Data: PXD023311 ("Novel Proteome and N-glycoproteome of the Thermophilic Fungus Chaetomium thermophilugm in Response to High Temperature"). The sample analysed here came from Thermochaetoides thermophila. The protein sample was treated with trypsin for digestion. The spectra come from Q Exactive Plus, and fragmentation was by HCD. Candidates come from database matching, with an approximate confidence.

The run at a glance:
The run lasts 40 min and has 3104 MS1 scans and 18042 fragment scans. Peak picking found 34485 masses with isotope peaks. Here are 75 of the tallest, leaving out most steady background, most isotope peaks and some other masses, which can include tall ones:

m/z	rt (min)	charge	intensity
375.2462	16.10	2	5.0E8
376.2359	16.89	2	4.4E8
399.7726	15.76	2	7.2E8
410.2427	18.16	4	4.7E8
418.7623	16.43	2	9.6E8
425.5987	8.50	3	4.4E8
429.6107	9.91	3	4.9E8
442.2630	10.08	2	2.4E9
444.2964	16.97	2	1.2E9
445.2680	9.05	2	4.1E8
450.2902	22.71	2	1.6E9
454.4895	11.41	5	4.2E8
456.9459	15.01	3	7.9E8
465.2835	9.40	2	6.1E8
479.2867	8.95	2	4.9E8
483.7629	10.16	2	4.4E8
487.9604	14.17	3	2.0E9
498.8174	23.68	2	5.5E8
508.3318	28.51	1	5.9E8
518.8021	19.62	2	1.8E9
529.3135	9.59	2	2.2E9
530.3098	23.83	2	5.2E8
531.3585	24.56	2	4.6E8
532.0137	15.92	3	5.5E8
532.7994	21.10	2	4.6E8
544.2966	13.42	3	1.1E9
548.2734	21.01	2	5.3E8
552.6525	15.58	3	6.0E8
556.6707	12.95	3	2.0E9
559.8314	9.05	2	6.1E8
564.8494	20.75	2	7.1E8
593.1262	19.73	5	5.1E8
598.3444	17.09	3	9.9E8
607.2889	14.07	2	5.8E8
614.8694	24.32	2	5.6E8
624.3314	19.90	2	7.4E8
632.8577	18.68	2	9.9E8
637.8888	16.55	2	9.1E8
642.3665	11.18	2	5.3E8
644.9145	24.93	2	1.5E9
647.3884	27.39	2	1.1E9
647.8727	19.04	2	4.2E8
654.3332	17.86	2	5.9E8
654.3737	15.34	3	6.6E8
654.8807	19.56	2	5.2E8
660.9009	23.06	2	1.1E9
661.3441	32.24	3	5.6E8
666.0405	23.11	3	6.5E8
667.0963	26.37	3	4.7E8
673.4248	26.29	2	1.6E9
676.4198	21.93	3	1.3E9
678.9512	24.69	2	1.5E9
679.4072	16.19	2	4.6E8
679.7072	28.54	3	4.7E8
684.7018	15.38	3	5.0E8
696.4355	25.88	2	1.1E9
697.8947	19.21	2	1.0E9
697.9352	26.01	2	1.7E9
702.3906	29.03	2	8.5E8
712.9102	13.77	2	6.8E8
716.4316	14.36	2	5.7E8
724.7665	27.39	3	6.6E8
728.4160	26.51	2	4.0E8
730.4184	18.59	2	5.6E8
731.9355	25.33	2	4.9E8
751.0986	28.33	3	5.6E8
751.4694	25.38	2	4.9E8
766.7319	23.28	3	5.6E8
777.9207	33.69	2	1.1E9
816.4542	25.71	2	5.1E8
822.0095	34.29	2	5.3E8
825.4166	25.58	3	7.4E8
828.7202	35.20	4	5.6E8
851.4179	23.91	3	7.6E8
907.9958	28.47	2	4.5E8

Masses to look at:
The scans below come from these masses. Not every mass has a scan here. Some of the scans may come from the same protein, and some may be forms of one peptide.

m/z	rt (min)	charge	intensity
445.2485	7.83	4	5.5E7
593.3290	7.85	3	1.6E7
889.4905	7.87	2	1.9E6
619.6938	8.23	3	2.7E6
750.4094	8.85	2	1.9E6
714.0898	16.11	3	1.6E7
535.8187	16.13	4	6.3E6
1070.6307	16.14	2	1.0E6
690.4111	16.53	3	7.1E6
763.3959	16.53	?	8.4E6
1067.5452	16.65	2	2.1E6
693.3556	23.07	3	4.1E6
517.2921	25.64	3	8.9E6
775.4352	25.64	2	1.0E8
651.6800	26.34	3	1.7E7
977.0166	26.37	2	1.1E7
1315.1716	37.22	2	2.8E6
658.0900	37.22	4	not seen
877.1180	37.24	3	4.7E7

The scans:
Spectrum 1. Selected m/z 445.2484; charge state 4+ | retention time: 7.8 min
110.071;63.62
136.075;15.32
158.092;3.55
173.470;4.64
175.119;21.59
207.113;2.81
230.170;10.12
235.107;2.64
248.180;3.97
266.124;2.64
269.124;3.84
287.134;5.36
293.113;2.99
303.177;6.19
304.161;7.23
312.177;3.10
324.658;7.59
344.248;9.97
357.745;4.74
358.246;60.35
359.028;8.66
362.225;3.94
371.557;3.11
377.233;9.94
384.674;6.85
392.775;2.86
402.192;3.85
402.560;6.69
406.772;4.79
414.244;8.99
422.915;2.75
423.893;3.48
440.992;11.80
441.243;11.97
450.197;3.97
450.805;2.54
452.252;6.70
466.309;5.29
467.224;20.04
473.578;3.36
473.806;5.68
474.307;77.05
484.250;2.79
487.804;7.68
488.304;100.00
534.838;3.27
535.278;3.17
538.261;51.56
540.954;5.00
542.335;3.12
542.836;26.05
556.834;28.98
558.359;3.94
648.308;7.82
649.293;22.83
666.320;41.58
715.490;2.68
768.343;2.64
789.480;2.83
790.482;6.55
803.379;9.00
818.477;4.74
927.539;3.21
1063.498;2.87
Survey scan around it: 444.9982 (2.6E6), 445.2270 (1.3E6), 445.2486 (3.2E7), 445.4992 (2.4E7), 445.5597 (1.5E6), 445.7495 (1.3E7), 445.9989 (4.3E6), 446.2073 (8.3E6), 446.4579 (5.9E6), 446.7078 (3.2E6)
Peptide: [TMT6plex]-GAK[TMT6plex]PYHQAYER
ID confidence: confident
Peak labels:
- 488.304: b5 2+
- 110.071: imm. H
- 358.246: b3 2+
- 538.261: y4
- 666.320: y5
- 556.834: b6 2+
- 649.293: y5-NH3
- 175.119: y1
- 467.224: y3
- 136.075: imm. Y
- 441.243: p-NH3 4+ isotope
- 440.992: p-NH3 4+
- 230.170: whole tag
- 803.379: y6
- 414.244: b7 3+
- 648.308: y5-H2O
- 324.658: y5-H2O 2+
- 304.161: y2
- 287.134: y2-NH3
- 406.772: b4 2+
- 450.197: y3-NH3
- 402.192: y6 2+
- 158.092: y1-NH3
- 371.557: b6 3+
- 293.113: int(YE)
- 1063.498: y8
- 207.113: int(AY-CO)
- 715.490: b3
- 266.124: int(HQ)
- 235.107: int(AY)

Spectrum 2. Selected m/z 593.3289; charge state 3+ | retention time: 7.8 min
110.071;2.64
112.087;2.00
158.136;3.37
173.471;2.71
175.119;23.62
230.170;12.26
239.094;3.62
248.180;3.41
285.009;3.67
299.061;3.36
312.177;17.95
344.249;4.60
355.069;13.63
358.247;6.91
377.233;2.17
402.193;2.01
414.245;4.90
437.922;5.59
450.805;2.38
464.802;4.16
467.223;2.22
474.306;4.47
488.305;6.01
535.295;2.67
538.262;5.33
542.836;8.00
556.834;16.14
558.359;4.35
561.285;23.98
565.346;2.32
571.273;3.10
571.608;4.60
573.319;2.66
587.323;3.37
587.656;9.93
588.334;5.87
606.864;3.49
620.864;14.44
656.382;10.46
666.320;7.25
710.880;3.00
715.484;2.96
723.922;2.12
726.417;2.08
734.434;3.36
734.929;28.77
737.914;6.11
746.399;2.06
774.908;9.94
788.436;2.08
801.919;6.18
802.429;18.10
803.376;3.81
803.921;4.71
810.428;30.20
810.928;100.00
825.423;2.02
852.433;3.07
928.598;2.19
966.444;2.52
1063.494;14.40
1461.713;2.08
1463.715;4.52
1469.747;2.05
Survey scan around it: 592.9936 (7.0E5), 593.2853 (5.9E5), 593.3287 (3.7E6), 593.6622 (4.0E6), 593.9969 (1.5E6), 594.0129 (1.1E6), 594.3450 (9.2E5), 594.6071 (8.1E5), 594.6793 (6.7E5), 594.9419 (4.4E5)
Same neutral mass as scan 1, in a different charge state and at about the same time. Recurring here: that scan's b6 2+, y1, y3, y4, y5, y6, y6 2+ and y8.
Peptide: [TMT6plex]-GAK[TMT6plex]PYHQAYER
ID confidence: confident
Peak labels:
- 175.119: y1
- 802.429: b10 2+
- 556.834: b6 2+
- 620.864: b7 2+
- 1063.494: y8
- 230.170: whole tag
- 656.382: b8 2+
- 587.656: p-NH3 3+
- 666.320: y5
- 358.247: b3 2+
- 737.914: b9 2+
- 488.305: b5 2+
- 538.262: y4
- 803.376: y6
- 587.323: p-H2O 3+
- 710.880: y9 2+
- 715.484: b3
- 110.071: imm. H
- 966.444: y7
- 467.223: y3
- 746.399: y10 2+
- 402.193: y6 2+
- 112.087: imm. R-NH3

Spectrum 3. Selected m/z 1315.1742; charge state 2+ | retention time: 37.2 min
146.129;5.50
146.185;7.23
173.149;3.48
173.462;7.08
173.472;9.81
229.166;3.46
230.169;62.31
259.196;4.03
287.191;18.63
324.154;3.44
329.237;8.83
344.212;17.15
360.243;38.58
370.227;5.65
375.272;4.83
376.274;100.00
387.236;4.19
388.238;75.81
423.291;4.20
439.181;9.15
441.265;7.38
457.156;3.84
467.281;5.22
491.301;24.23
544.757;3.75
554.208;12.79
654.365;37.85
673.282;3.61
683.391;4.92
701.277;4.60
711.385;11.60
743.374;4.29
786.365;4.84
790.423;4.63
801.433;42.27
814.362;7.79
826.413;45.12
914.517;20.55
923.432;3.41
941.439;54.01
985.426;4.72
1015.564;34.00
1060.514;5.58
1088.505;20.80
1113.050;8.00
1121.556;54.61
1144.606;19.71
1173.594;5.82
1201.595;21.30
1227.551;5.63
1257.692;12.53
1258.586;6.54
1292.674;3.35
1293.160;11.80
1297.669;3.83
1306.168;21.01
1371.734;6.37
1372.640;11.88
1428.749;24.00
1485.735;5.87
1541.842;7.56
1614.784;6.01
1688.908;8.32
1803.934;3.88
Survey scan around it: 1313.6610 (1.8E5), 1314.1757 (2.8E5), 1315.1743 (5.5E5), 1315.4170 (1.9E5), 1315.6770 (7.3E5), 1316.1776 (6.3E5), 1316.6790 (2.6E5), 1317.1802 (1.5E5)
Peptide: [TMT6plex]-GTPPEDDFLGNLETLFYDK[TMT6plex]
ID confidence: confident
Peak labels:
- 376.274: y1
- 388.238: b2
- 230.169: whole tag
- 1121.556: y17 2+
- 941.439: b7
- 826.413: b6
- 801.433: y4
- 360.243: a2
- 654.365: y3
- 1015.564: y6
- 491.301: y2
- 1428.749: y10
- 1201.595: b9
- 1306.168: p-H2O 2+
- 1088.505: b8
- 914.517: y5
- 1144.606: y7
- 287.191: b1
- 554.208: int(PPEDD)
- 1257.692: y8
- 711.385: b5
- 439.181: int(PPED)
- 1688.908: y12
- 1113.050: y17-NH3 2+
- 1541.842: y11
- 1371.734: y9
- 1614.784: b13
- 1485.735: b12
- 1173.594: a9
- 370.227: b2-H2O
- 1060.514: a8
- 467.281: b3-H2O
- 683.391: a5
- 701.277: int(PPEDDF)
- 259.196: a1
- 1803.934: y13
- 457.156: int(PEDD)
- 324.154: int(PPE)
- 923.432: b7-H2O

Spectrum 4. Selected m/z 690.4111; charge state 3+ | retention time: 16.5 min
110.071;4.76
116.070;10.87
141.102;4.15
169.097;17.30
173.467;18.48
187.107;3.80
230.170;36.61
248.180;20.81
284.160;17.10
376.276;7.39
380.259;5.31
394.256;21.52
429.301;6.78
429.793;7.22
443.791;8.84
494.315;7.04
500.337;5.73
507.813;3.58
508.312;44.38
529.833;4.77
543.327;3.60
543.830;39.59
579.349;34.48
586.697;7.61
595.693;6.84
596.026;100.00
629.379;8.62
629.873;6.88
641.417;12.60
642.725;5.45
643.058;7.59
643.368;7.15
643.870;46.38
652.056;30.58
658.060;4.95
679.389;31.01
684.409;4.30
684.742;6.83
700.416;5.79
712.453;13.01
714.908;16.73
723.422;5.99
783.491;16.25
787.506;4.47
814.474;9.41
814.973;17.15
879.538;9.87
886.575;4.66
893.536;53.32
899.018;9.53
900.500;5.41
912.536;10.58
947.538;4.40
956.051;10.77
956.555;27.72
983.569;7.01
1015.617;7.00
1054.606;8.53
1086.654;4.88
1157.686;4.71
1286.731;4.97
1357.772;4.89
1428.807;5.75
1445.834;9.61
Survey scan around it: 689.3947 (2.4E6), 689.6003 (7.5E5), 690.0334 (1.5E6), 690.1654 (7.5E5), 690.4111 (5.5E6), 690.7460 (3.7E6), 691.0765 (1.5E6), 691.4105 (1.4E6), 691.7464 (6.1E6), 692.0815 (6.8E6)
Peptide: [TMT6plex]-K[TMT6plex]AEVEAAEAAK[TMT6plex]PAP
ID confidence: confident
Peak labels:
- 893.536: b11 2+
- 643.870: b8 2+
- 508.312: b5 2+
- 543.830: b6 2+
- 230.170: whole tag
- 579.349: b7 2+
- 679.389: b9 2+
- 394.256: b3 2+
- 169.097: y2-H2O
- 284.160: y3
- 714.908: b10 2+
- 783.491: y6
- 712.453: y5
- 641.417: y4
- 116.070: y1
- 912.536: y7
- 443.791: b4 2+
- 629.379: int(EAAK[TMT6plex])
- 1054.606: y9
- 983.569: y8
- 1015.617: b5
- 684.742: p-H2O 3+ isotope
- 429.301: int(AK[TMT6plex])
- 1428.807: b10
- 500.337: int(AAK[TMT6plex])
- 1286.731: b8
- 1357.772: b9
- 1086.654: b6
- 1157.686: b7
- 886.575: b4
- 787.506: b3
- 684.409: p-H2O 3+
- 187.107: y2

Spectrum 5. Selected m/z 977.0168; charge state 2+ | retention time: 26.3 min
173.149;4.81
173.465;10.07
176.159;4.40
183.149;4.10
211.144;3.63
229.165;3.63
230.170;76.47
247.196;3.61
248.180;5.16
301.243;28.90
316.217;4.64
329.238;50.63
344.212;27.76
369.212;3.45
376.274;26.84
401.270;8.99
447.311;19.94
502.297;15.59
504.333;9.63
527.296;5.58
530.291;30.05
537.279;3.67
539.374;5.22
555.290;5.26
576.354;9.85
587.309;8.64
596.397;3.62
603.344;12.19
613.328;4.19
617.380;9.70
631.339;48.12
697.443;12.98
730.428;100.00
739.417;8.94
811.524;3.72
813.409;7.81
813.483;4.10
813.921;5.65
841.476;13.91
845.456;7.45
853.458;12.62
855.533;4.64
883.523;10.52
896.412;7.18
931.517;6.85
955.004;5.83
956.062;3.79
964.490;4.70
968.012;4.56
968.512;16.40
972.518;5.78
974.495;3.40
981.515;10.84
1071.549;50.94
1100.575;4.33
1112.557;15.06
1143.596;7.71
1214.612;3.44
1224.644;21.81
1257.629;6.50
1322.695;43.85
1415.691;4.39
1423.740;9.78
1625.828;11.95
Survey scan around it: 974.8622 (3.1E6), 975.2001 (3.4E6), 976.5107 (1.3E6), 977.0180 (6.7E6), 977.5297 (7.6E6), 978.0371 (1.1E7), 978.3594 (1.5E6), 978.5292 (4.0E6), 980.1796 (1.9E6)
Peptide: [TMT6plex]-NWTPIMQNYEAK[TMT6plex]
ID confidence: confident
Peak labels:
- 230.170: whole tag
- 631.339: b3
- 1322.695: y9
- 530.291: b2
- 344.212: b1
- 376.274: y1
- 447.311: y2
- 968.512: p-NH3 2+
- 502.297: a2
- 1112.557: y7
- 841.476: b5
- 853.458: y5
- 603.344: a3
- 981.515: y6
- 576.354: y3
- 1423.740: y10
- 739.417: y4
- 972.518: b6
- 964.490: y6-NH3
- 316.217: a1
- 968.012: p-H2O 2+
- 1100.575: b7
- 613.328: y8 2+
- 813.483: a5
- 1214.612: b8
Apparently also in the isolation window: [TMT6plex]-VPLGTWPEDPEQK[TMT6plex]/2 at m/z 977.54, with y2 504.333, b3 539.374, b4 596.397, b5 697.443, y4 730.428, y5 845.456, b6 883.523, y6 974.495, y7 1071.549, b9 1224.644, y8 1257.629, y10 1415.691, y12 1625.828

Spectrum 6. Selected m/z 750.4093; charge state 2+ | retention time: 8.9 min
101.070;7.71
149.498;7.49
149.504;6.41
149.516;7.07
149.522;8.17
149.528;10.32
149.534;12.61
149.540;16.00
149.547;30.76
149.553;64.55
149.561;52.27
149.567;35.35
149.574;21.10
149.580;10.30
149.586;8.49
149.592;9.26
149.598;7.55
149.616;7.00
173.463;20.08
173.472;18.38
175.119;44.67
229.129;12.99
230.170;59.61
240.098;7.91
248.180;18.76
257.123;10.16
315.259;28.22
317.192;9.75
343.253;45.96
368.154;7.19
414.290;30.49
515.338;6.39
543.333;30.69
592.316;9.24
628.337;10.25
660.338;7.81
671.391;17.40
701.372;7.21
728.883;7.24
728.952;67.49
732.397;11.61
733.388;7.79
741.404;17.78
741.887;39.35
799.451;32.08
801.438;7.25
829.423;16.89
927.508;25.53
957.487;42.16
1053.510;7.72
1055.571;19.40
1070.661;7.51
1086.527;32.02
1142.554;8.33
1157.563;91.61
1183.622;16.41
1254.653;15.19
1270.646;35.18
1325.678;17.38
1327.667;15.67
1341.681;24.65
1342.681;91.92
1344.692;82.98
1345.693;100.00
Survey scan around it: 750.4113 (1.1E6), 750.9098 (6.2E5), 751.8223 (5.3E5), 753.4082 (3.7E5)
Peptide: [TMT6plex]-LAEQQQQQAAR
ID confidence: confident
Peak labels:
- 1157.563: y10
- 230.170: whole tag
- 343.253: b1
- 175.119: y1
- 957.487: y8
- 741.887: p-NH3 2+
- 799.451: b5
- 1086.527: y9
- 543.333: b3
- 414.290: b2
- 315.259: a1
- 927.508: b6
- 1055.571: b7
- 741.404: p-H2O 2+
- 671.391: b4
- 829.423: y7
- 1183.622: b8
- 1254.653: b9
- 229.129: y2-NH3
- 317.192: y3
- 101.070: imm. Q
- 701.372: y6
- 515.338: a3

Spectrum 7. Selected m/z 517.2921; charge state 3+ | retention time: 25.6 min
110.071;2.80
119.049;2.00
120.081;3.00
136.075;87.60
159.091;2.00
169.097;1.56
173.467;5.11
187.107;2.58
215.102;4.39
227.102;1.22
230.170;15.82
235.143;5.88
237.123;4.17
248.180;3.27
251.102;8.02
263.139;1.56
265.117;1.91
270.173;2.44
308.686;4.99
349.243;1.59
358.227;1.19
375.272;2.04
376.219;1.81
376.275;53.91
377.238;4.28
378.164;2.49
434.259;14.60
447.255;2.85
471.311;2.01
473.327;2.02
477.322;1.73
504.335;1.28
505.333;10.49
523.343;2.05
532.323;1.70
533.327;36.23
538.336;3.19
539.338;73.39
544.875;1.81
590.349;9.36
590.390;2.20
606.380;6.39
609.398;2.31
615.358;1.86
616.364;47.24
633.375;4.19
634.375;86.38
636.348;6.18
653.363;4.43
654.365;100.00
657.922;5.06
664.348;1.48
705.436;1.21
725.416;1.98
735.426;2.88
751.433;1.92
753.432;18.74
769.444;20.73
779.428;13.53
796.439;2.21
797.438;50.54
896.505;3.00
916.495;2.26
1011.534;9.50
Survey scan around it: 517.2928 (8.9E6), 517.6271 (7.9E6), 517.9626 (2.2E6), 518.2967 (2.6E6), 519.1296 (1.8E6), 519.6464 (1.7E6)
Peptide: [TMT6plex]-FGVTYVDYK[TMT6plex]
ID confidence: confident
Peak labels:
- 654.365: y3
- 136.075: imm. Y
- 634.375: b4
- 539.338: y2
- 376.275: y1
- 797.438: b5
- 616.364: b4-H2O
- 533.327: b3
- 769.444: a5
- 753.432: y4
- 230.170: whole tag
- 434.259: b2
- 779.428: b5-H2O
- 505.333: a3
- 1011.534: b7
- 606.380: a4
- 636.348: y3-H2O
- 235.143: int(YV-CO)
- 215.102: int(VD)
- 377.238: b1
- 237.123: int(TY-CO)
- 120.081: imm. F
- 896.505: b6
- 735.426: y4-H2O
- 187.107: int(VD-CO)
- 378.164: int(YVD)
- 270.173: y2 2+
- 916.495: y5
- 265.117: int(TY)
- 349.243: a1
- 263.139: int(YV)

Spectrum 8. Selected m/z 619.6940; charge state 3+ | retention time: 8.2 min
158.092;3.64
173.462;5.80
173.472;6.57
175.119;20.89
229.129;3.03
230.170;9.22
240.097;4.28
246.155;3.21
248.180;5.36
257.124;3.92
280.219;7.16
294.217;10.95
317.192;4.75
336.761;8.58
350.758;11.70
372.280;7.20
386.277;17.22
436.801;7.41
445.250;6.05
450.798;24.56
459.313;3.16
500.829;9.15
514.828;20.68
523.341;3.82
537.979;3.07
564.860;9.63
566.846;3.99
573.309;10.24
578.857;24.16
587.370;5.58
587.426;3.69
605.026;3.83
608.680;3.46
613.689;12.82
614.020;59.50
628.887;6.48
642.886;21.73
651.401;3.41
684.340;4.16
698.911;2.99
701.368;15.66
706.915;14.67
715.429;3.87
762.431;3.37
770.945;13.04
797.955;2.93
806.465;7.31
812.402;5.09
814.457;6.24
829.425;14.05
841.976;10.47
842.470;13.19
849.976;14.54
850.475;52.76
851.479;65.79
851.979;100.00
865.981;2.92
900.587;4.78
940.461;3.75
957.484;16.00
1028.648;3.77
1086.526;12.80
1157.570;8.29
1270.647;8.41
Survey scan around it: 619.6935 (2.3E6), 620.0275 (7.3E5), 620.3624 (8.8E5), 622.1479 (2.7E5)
Relative to scan 6, this peptide measures about 357.26 Da heavier. The peaks in common include that scan's y1, y3, y6, y7, y8, y9 and y10. Shifted by that mass: scan 6's b3 to 900.587 (b4 here), b4 to 1028.648 (b5 here).
Peptide: [TMT6plex]-K[TMT6plex]LAEQQQQQAAR
ID confidence: confident
Peak labels:
- 614.020: p-NH3 3+
- 450.798: b4 2+
- 578.857: b6 2+
- 642.886: b7 2+
- 175.119: y1
- 514.828: b5 2+
- 386.277: b3 2+
- 957.484: y8
- 701.368: y6
- 706.915: b8 2+
- 829.425: y7
- 842.470: b11 2+ isotope
- 770.945: b9 2+
- 613.689: p-H2O 3+
- 1086.526: y9
- 350.758: b2 2+
- 294.217: b1 2+
- 841.976: b11 2+
- 573.309: y5
- 230.170: whole tag
- 1270.647: y11
- 1157.570: y10
- 806.465: b10 2+
- 445.250: y4
- 812.402: y7-NH3
- 900.587: b4
- 317.192: y3
- 684.340: y6-NH3
- 257.124: int(QQ)
- 1028.648: b5
- 940.461: y8-NH3
- 587.426: b1
- 158.092: y1-NH3
- 762.431: b9-NH3 2+
- 246.155: y2
- 229.129: y2-NH3
- 797.955: b10-NH3 2+

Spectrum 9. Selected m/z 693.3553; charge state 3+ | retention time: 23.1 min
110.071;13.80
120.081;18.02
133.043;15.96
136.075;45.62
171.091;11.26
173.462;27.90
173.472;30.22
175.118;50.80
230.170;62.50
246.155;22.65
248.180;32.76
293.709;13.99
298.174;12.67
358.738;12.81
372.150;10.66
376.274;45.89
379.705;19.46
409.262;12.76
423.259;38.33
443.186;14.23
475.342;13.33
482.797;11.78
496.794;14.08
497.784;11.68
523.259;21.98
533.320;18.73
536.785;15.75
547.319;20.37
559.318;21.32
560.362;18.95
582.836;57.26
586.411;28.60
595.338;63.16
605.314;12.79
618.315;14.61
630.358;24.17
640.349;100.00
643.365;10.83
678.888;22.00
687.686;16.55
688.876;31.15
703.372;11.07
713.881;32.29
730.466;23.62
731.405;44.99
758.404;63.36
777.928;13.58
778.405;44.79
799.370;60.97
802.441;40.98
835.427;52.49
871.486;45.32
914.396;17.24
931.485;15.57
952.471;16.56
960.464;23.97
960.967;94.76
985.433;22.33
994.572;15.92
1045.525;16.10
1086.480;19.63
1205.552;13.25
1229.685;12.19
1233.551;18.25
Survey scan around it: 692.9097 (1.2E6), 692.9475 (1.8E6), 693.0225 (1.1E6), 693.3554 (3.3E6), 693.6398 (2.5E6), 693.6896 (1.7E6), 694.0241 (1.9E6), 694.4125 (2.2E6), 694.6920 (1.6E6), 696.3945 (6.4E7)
Peptide: [TMT6plex]-K[TMT6plex]EEFTADFENYAR
ID confidence: confident
Peak labels:
- 640.349: b7 2+
- 230.170: whole tag
- 799.370: y6
- 582.836: b6 2+
- 835.427: b10 2+
- 175.118: y1
- 136.075: imm. Y
- 778.405: b9 2+
- 423.259: b3 2+
- 713.881: b8 2+
- 246.155: y2
- 985.433: y8
- 523.259: y4
- 547.319: b5 2+
- 1086.480: y9
- 1233.551: y10
- 120.081: imm. F
- 914.396: y7
- 952.471: b12 2+
- 687.686: p-NH3 3+
- 496.794: b4 2+
- 358.738: b2 2+

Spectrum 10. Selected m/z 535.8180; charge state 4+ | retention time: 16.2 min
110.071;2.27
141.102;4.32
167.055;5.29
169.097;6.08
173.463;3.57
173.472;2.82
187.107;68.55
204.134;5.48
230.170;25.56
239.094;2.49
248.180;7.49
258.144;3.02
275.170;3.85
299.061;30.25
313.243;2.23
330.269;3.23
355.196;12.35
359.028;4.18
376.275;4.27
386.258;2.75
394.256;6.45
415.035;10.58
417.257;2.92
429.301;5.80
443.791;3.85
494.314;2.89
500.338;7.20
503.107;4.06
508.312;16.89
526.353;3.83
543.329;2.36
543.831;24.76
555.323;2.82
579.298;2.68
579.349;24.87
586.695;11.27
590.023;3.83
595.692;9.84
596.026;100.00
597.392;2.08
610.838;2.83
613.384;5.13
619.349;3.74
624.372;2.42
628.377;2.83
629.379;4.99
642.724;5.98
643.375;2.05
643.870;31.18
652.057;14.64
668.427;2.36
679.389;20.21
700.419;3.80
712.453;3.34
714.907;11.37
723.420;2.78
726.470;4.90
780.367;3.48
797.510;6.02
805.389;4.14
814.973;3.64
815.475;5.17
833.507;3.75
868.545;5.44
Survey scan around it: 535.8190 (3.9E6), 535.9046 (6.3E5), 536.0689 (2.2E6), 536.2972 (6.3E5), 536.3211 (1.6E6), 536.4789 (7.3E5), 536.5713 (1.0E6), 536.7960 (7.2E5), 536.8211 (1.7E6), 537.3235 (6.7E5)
Compared with scan 4, the neutral mass is about 71.03 Da heavier. The peaks in common include scan 4's b3 2+, b4 2+, b5 2+, b6 2+, b7 2+, b8 2+, b9 2+ and b10 2+. Shifted by that mass: scan 4's y1 to 187.107 (y2 here), y2 to 258.144 (y3 here), y3 to 355.196 (y4 here), y4 to 712.453 (y5 here).
Peptide: [TMT6plex]-K[TMT6plex]AEVEAAEAAK[TMT6plex]PAPA
ID confidence: confident
Peak labels:
- 596.026: b11 3+
- 187.107: y2
- 643.870: b8 2+
- 230.170: whole tag
- 579.349: b7 2+
- 543.831: b6 2+
- 679.389: b9 2+
- 508.312: b5 2+
- 652.057: b13 3+
- 355.196: y4
- 714.907: b10 2+
- 500.338: int(AAK[TMT6plex])
- 394.256: b3 2+
- 169.097: y2-H2O
- 429.301: int(AK[TMT6plex])
- 629.379: int(EAAK[TMT6plex])
- 443.791: b4 2+
- 526.353: int(AK[TMT6plex]P)
- 712.453: y5
- 258.144: y3
- 628.377: b12 3+
- 597.392: int(AAK[TMT6plex]P)

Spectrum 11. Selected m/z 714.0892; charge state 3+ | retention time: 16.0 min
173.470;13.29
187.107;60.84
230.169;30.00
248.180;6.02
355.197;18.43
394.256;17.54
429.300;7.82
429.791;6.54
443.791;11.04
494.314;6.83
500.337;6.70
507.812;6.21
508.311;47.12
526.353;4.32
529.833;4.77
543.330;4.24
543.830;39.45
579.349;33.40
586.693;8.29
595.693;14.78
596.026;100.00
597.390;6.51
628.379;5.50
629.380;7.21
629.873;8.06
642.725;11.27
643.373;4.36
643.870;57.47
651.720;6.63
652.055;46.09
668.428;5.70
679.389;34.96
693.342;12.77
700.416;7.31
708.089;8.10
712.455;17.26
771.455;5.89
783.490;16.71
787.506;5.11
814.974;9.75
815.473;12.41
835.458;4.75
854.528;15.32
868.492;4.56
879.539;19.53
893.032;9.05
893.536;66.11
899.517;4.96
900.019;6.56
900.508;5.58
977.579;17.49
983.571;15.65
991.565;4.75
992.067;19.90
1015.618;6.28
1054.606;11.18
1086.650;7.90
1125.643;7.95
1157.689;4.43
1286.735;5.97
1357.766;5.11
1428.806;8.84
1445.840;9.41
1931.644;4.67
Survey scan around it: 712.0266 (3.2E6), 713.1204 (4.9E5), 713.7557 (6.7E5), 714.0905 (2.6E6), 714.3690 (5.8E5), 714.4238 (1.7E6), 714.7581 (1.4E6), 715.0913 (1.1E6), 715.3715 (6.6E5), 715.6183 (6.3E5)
The same neutral mass as scan 10, at another charge and at about the same time. Recurring here: that scan's b5 2+, b6 2+, b7 2+, b8 2+, b9 2+, y2, y4 and y5.
Peptide: [TMT6plex]-K[TMT6plex]AEVEAAEAAK[TMT6plex]PAPA
ID confidence: confident
Peak labels:
- 893.536: b11 2+
- 187.107: y2
- 643.870: b8 2+
- 508.311: b5 2+
- 543.830: b6 2+
- 679.389: b9 2+
- 579.349: b7 2+
- 230.169: whole tag
- 355.197: y4
- 394.256: b3 2+
- 977.579: b13 2+
- 712.455: y5
- 783.490: y6
- 983.571: y8
- 854.528: y7
- 1054.606: y9
- 443.791: b4 2+
- 1428.806: b10
- 708.089: p-H2O 3+
- 1125.643: y10
- 1086.650: b6
- 429.300: int(AK[TMT6plex])
- 629.380: int(EAAK[TMT6plex])
- 500.337: int(AAK[TMT6plex])
- 597.390: int(AAK[TMT6plex]P)
- 1015.618: b5
- 1286.735: b8
- 787.506: b3
- 1357.766: b9
- 1157.689: b7
- 526.353: int(AK[TMT6plex]P)

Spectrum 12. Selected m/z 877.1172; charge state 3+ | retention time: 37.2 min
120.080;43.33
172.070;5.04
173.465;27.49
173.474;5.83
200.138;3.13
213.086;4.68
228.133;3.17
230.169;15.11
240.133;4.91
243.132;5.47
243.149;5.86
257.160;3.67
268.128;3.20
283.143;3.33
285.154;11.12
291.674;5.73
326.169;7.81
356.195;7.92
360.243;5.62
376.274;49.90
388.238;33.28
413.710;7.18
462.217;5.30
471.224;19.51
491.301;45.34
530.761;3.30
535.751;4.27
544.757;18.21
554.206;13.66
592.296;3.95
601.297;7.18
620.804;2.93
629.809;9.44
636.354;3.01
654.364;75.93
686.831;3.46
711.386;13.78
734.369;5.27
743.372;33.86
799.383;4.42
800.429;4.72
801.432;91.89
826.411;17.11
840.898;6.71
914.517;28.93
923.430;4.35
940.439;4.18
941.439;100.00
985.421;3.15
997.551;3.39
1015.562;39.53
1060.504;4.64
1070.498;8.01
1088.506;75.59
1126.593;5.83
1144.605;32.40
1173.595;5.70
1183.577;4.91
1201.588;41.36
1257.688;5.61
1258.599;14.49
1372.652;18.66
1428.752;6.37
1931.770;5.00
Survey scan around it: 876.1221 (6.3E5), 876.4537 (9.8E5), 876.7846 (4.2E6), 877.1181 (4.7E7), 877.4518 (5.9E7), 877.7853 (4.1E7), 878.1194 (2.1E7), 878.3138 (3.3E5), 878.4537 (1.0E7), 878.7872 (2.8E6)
Same neutral mass as scan 3, in a different charge state and at about the same time. Shared peaks include that scan's y2, y3, y4, y5, y6, y7, y8 and y10.
Peptide: [TMT6plex]-GTPPEDDFLGNLETLFYDK[TMT6plex]
ID confidence: confident
Peak labels:
- 941.439: b7
- 801.432: y4
- 654.364: y3
- 1088.506: b8
- 376.274: y1
- 491.301: y2
- 120.080: imm. F
- 1201.588: b9
- 1015.562: y6
- 388.238: b2
- 1144.605: y7
- 914.517: y5
- 1372.652: b11
- 826.411: b6
- 230.169: whole tag
- 711.386: b5
- 554.206: int(PPEDD)
- 285.154: int(LGN)
- 1070.498: b8-H2O
- 1428.752: y10
- 1126.593: y7-H2O
- 1173.595: a9
- 360.243: a2
- 1257.688: y8
- 243.132: int(LE)
- 172.070: int(GN)
- 1183.577: b9-H2O
- 1060.504: a8
- 923.430: b7-H2O
- 997.551: y6-H2O
- 228.133: int(NL)
- 200.138: int(NL-CO)
- 636.354: y3-H2O

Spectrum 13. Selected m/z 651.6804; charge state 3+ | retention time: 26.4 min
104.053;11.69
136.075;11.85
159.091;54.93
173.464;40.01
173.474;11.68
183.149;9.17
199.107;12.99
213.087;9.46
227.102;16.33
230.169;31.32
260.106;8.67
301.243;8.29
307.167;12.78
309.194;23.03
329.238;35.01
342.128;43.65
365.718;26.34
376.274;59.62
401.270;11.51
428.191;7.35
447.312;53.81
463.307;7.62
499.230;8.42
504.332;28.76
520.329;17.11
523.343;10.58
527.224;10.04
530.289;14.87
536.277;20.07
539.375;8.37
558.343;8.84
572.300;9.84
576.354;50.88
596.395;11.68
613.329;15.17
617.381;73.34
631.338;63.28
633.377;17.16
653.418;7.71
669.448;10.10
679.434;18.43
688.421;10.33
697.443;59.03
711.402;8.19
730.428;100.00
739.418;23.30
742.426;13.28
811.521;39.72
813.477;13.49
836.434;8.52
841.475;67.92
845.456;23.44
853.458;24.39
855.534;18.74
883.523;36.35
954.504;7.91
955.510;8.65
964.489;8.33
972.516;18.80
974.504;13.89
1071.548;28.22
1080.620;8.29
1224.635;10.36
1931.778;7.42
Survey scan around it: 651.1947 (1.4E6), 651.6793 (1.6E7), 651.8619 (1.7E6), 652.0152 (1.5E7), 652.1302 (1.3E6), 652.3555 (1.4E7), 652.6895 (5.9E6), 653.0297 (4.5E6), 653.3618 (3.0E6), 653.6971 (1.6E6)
Same neutral mass as scan 5, in a different charge state and at about the same time. Shared peaks include that scan's b5, b6, y1, y2, y3, y4, y5 and y8 2+.
Peptide: [TMT6plex]-NWTPIMQNYEAK[TMT6plex]
ID confidence: confident
Peak labels:
- 841.475: b5
- 631.338: b3
- 376.274: y1
- 159.091: imm. W
- 447.312: y2
- 576.354: y3
- 230.169: whole tag
- 853.458: y5
- 739.418: y4
- 972.516: b6
- 613.329: y8 2+
- 530.289: b2
- 813.477: a5
- 136.075: imm. Y
- 104.053: imm. M
- 558.343: y3-H2O
- 955.510: b6-H2O isotope
- 836.434: y5-NH3
- 964.489: y6-NH3
- 954.504: b6-H2O
Apparently also in the isolation window: [TMT6plex]-VPLGTWPEDPEQK[TMT6plex]/3 at m/z 652.03, with y2 504.332, b3 539.375, b4 596.395, y3 633.377, b5 697.443, y4 730.428, y5 845.456, b6 883.523, y7 1071.548, b9 1224.635

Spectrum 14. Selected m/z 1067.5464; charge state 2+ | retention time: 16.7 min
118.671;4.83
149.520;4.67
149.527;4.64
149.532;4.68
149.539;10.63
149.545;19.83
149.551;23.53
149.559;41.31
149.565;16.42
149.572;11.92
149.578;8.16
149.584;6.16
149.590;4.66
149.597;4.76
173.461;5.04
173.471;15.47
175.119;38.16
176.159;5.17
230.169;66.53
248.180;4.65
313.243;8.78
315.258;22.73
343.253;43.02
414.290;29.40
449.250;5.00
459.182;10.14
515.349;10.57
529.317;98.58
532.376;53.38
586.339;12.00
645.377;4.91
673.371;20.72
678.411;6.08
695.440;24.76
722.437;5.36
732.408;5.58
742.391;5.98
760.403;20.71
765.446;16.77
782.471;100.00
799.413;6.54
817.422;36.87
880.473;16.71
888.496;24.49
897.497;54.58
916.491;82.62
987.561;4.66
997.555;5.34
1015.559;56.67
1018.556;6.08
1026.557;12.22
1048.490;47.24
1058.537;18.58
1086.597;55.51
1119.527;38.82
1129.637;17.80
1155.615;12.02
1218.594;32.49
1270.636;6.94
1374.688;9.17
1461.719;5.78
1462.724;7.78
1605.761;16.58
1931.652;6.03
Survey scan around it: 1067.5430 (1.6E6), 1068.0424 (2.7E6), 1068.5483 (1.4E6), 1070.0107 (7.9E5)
Peptide: [TMT6plex]-IADGSSGVVAC[Trioxidation]DSYK[TMT6plex]R
ID confidence: probable
Peak labels:
- 782.471: y4
- 529.317: b3
- 916.491: b8
- 230.169: whole tag
- 1015.559: b9
- 1086.597: b10
- 897.497: y5
- 532.376: y2
- 1048.490: y6
- 343.253: b1
- 1119.527: y7
- 175.119: y1
- 817.422: b7
- 1218.594: y8
- 414.290: b2
- 695.440: y3
- 888.496: a8
- 315.258: a1
- 673.371: b5
- 760.403: b6
- 1058.537: p-H2O 2+
- 765.446: y4-NH3
- 880.473: y5-NH3
- 1605.761: y13
- 586.339: b4
- 515.349: y2-NH3
- 1374.688: y10
- 1462.724: y11 isotope
- 799.413: b7-H2O
- 678.411: y3-NH3
- 742.391: b6-H2O
- 1461.719: y11
- 732.408: a6
- 997.555: b9-H2O
- 645.377: a5
- 987.561: a9

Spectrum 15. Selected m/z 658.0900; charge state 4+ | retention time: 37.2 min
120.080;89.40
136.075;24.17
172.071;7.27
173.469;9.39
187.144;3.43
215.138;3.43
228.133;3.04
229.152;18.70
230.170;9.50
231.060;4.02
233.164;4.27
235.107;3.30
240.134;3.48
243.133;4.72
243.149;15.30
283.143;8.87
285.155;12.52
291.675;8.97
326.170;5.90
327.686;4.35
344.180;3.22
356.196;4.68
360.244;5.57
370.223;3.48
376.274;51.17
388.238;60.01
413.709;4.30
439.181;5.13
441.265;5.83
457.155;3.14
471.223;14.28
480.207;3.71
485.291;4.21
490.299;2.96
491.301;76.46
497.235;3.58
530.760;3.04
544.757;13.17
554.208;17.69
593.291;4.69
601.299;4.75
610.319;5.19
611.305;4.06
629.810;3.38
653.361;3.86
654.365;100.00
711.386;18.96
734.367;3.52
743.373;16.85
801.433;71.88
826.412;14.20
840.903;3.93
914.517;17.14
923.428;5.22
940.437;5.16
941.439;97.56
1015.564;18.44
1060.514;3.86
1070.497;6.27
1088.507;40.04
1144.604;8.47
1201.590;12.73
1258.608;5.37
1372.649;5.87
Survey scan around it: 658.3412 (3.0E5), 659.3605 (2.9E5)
Same neutral mass as scan 12, in a different charge state and at about the same time. The peaks in common include scan 12's b11, y1, y2, y3, y4, y5, y6 and y7.
Peptide: [TMT6plex]-GTPPEDDFLGNLETLFYDK[TMT6plex]
ID confidence: confident
Peak labels:
- 654.365: y3
- 941.439: b7
- 120.080: imm. F
- 491.301: y2
- 801.433: y4
- 388.238: b2
- 376.274: y1
- 1088.507: b8
- 136.075: imm. Y
- 711.386: b5
- 1015.564: y6
- 554.208: int(PPEDD)
- 914.517: y5
- 826.412: b6
- 1201.590: b9
- 285.155: int(LGN)
- 230.170: whole tag
- 1144.604: y7
- 172.071: int(GN)
- 1070.497: b8-H2O
- 326.170: int(LET-H2O)
- 1372.649: b11
- 360.244: a2
- 1258.608: b10
- 923.428: b7-H2O
- 439.181: int(PPED)
- 243.133: int(LE)
- 327.686: y3 2+
- 485.291: b3
- 231.060: int(DD)
- 1060.514: a8
- 187.144: int(TL-CO)
- 215.138: int(TL)
- 344.180: int(LET)
- 457.155: int(PEDD)
- 228.133: int(NL)

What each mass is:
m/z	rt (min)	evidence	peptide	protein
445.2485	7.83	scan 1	[TMT6plex]-GAK[TMT6plex]PYHQAYER	Formyltetrahydrofolate deformylase-like protein (G0S0M1)
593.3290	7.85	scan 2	[TMT6plex]-GAK[TMT6plex]PYHQAYER	Formyltetrahydrofolate deformylase-like protein (G0S0M1)
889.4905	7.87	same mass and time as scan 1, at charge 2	[TMT6plex]-GAK[TMT6plex]PYHQAYER	Formyltetrahydrofolate deformylase-like protein (G0S0M1)
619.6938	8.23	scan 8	[TMT6plex]-K[TMT6plex]LAEQQQQQAAR	cyclin-dependent kinase (G0SFI9)
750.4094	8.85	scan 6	[TMT6plex]-LAEQQQQQAAR	cyclin-dependent kinase (G0SFI9)
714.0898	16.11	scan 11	[TMT6plex]-K[TMT6plex]AEVEAAEAAK[TMT6plex]PAPA	beta-glucosidase (G0SHK8)
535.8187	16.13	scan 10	[TMT6plex]-K[TMT6plex]AEVEAAEAAK[TMT6plex]PAPA	beta-glucosidase (G0SHK8)
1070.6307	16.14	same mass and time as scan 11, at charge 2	[TMT6plex]-K[TMT6plex]AEVEAAEAAK[TMT6plex]PAPA	beta-glucosidase (G0SHK8)
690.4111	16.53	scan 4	[TMT6plex]-K[TMT6plex]AEVEAAEAAK[TMT6plex]PAP	beta-glucosidase (G0SHK8)
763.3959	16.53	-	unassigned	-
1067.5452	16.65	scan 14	[TMT6plex]-IADGSSGVVAC[Trioxidation]DSYK[TMT6plex]R	beta-glucosidase (G0SHK8)
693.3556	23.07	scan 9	[TMT6plex]-K[TMT6plex]EEFTADFENYAR	beta-glucosidase (G0SHK8)
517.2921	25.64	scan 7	[TMT6plex]-FGVTYVDYK[TMT6plex]	beta-glucosidase (G0SHK8)
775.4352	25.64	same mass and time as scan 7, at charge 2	[TMT6plex]-FGVTYVDYK[TMT6plex]	beta-glucosidase (G0SHK8)
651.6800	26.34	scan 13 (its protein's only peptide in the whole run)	[TMT6plex]-NWTPIMQNYEAK[TMT6plex]	alanine--glyoxylate transaminase (G0RZB6) (rests on one peptide)
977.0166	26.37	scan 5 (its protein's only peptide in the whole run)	[TMT6plex]-NWTPIMQNYEAK[TMT6plex]	alanine--glyoxylate transaminase (G0RZB6) (rests on one peptide)
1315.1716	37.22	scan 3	[TMT6plex]-GTPPEDDFLGNLETLFYDK[TMT6plex]	beta-glucosidase (G0SHK8)
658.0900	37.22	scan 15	[TMT6plex]-GTPPEDDFLGNLETLFYDK[TMT6plex]	beta-glucosidase (G0SHK8)
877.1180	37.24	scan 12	[TMT6plex]-GTPPEDDFLGNLETLFYDK[TMT6plex]	beta-glucosidase (G0SHK8)

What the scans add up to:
- Scans 3, 4, 7, 9, 10, 11, 12, 14 and 15: 6 peptides of beta-glucosidase (CTHT_0070390, G0SHK8, Chaetomium thermophilum). These scans cover residues 42-57, 137-149, 318-336, 443-451 and 475-489 of its 500 residues.
- Scans 6 and 8: 2 peptides of cyclin-dependent kinase (CTHT_0071000, G0SFI9, Chaetomium thermophilum). These scans cover residues 40-51 of its 500 residues.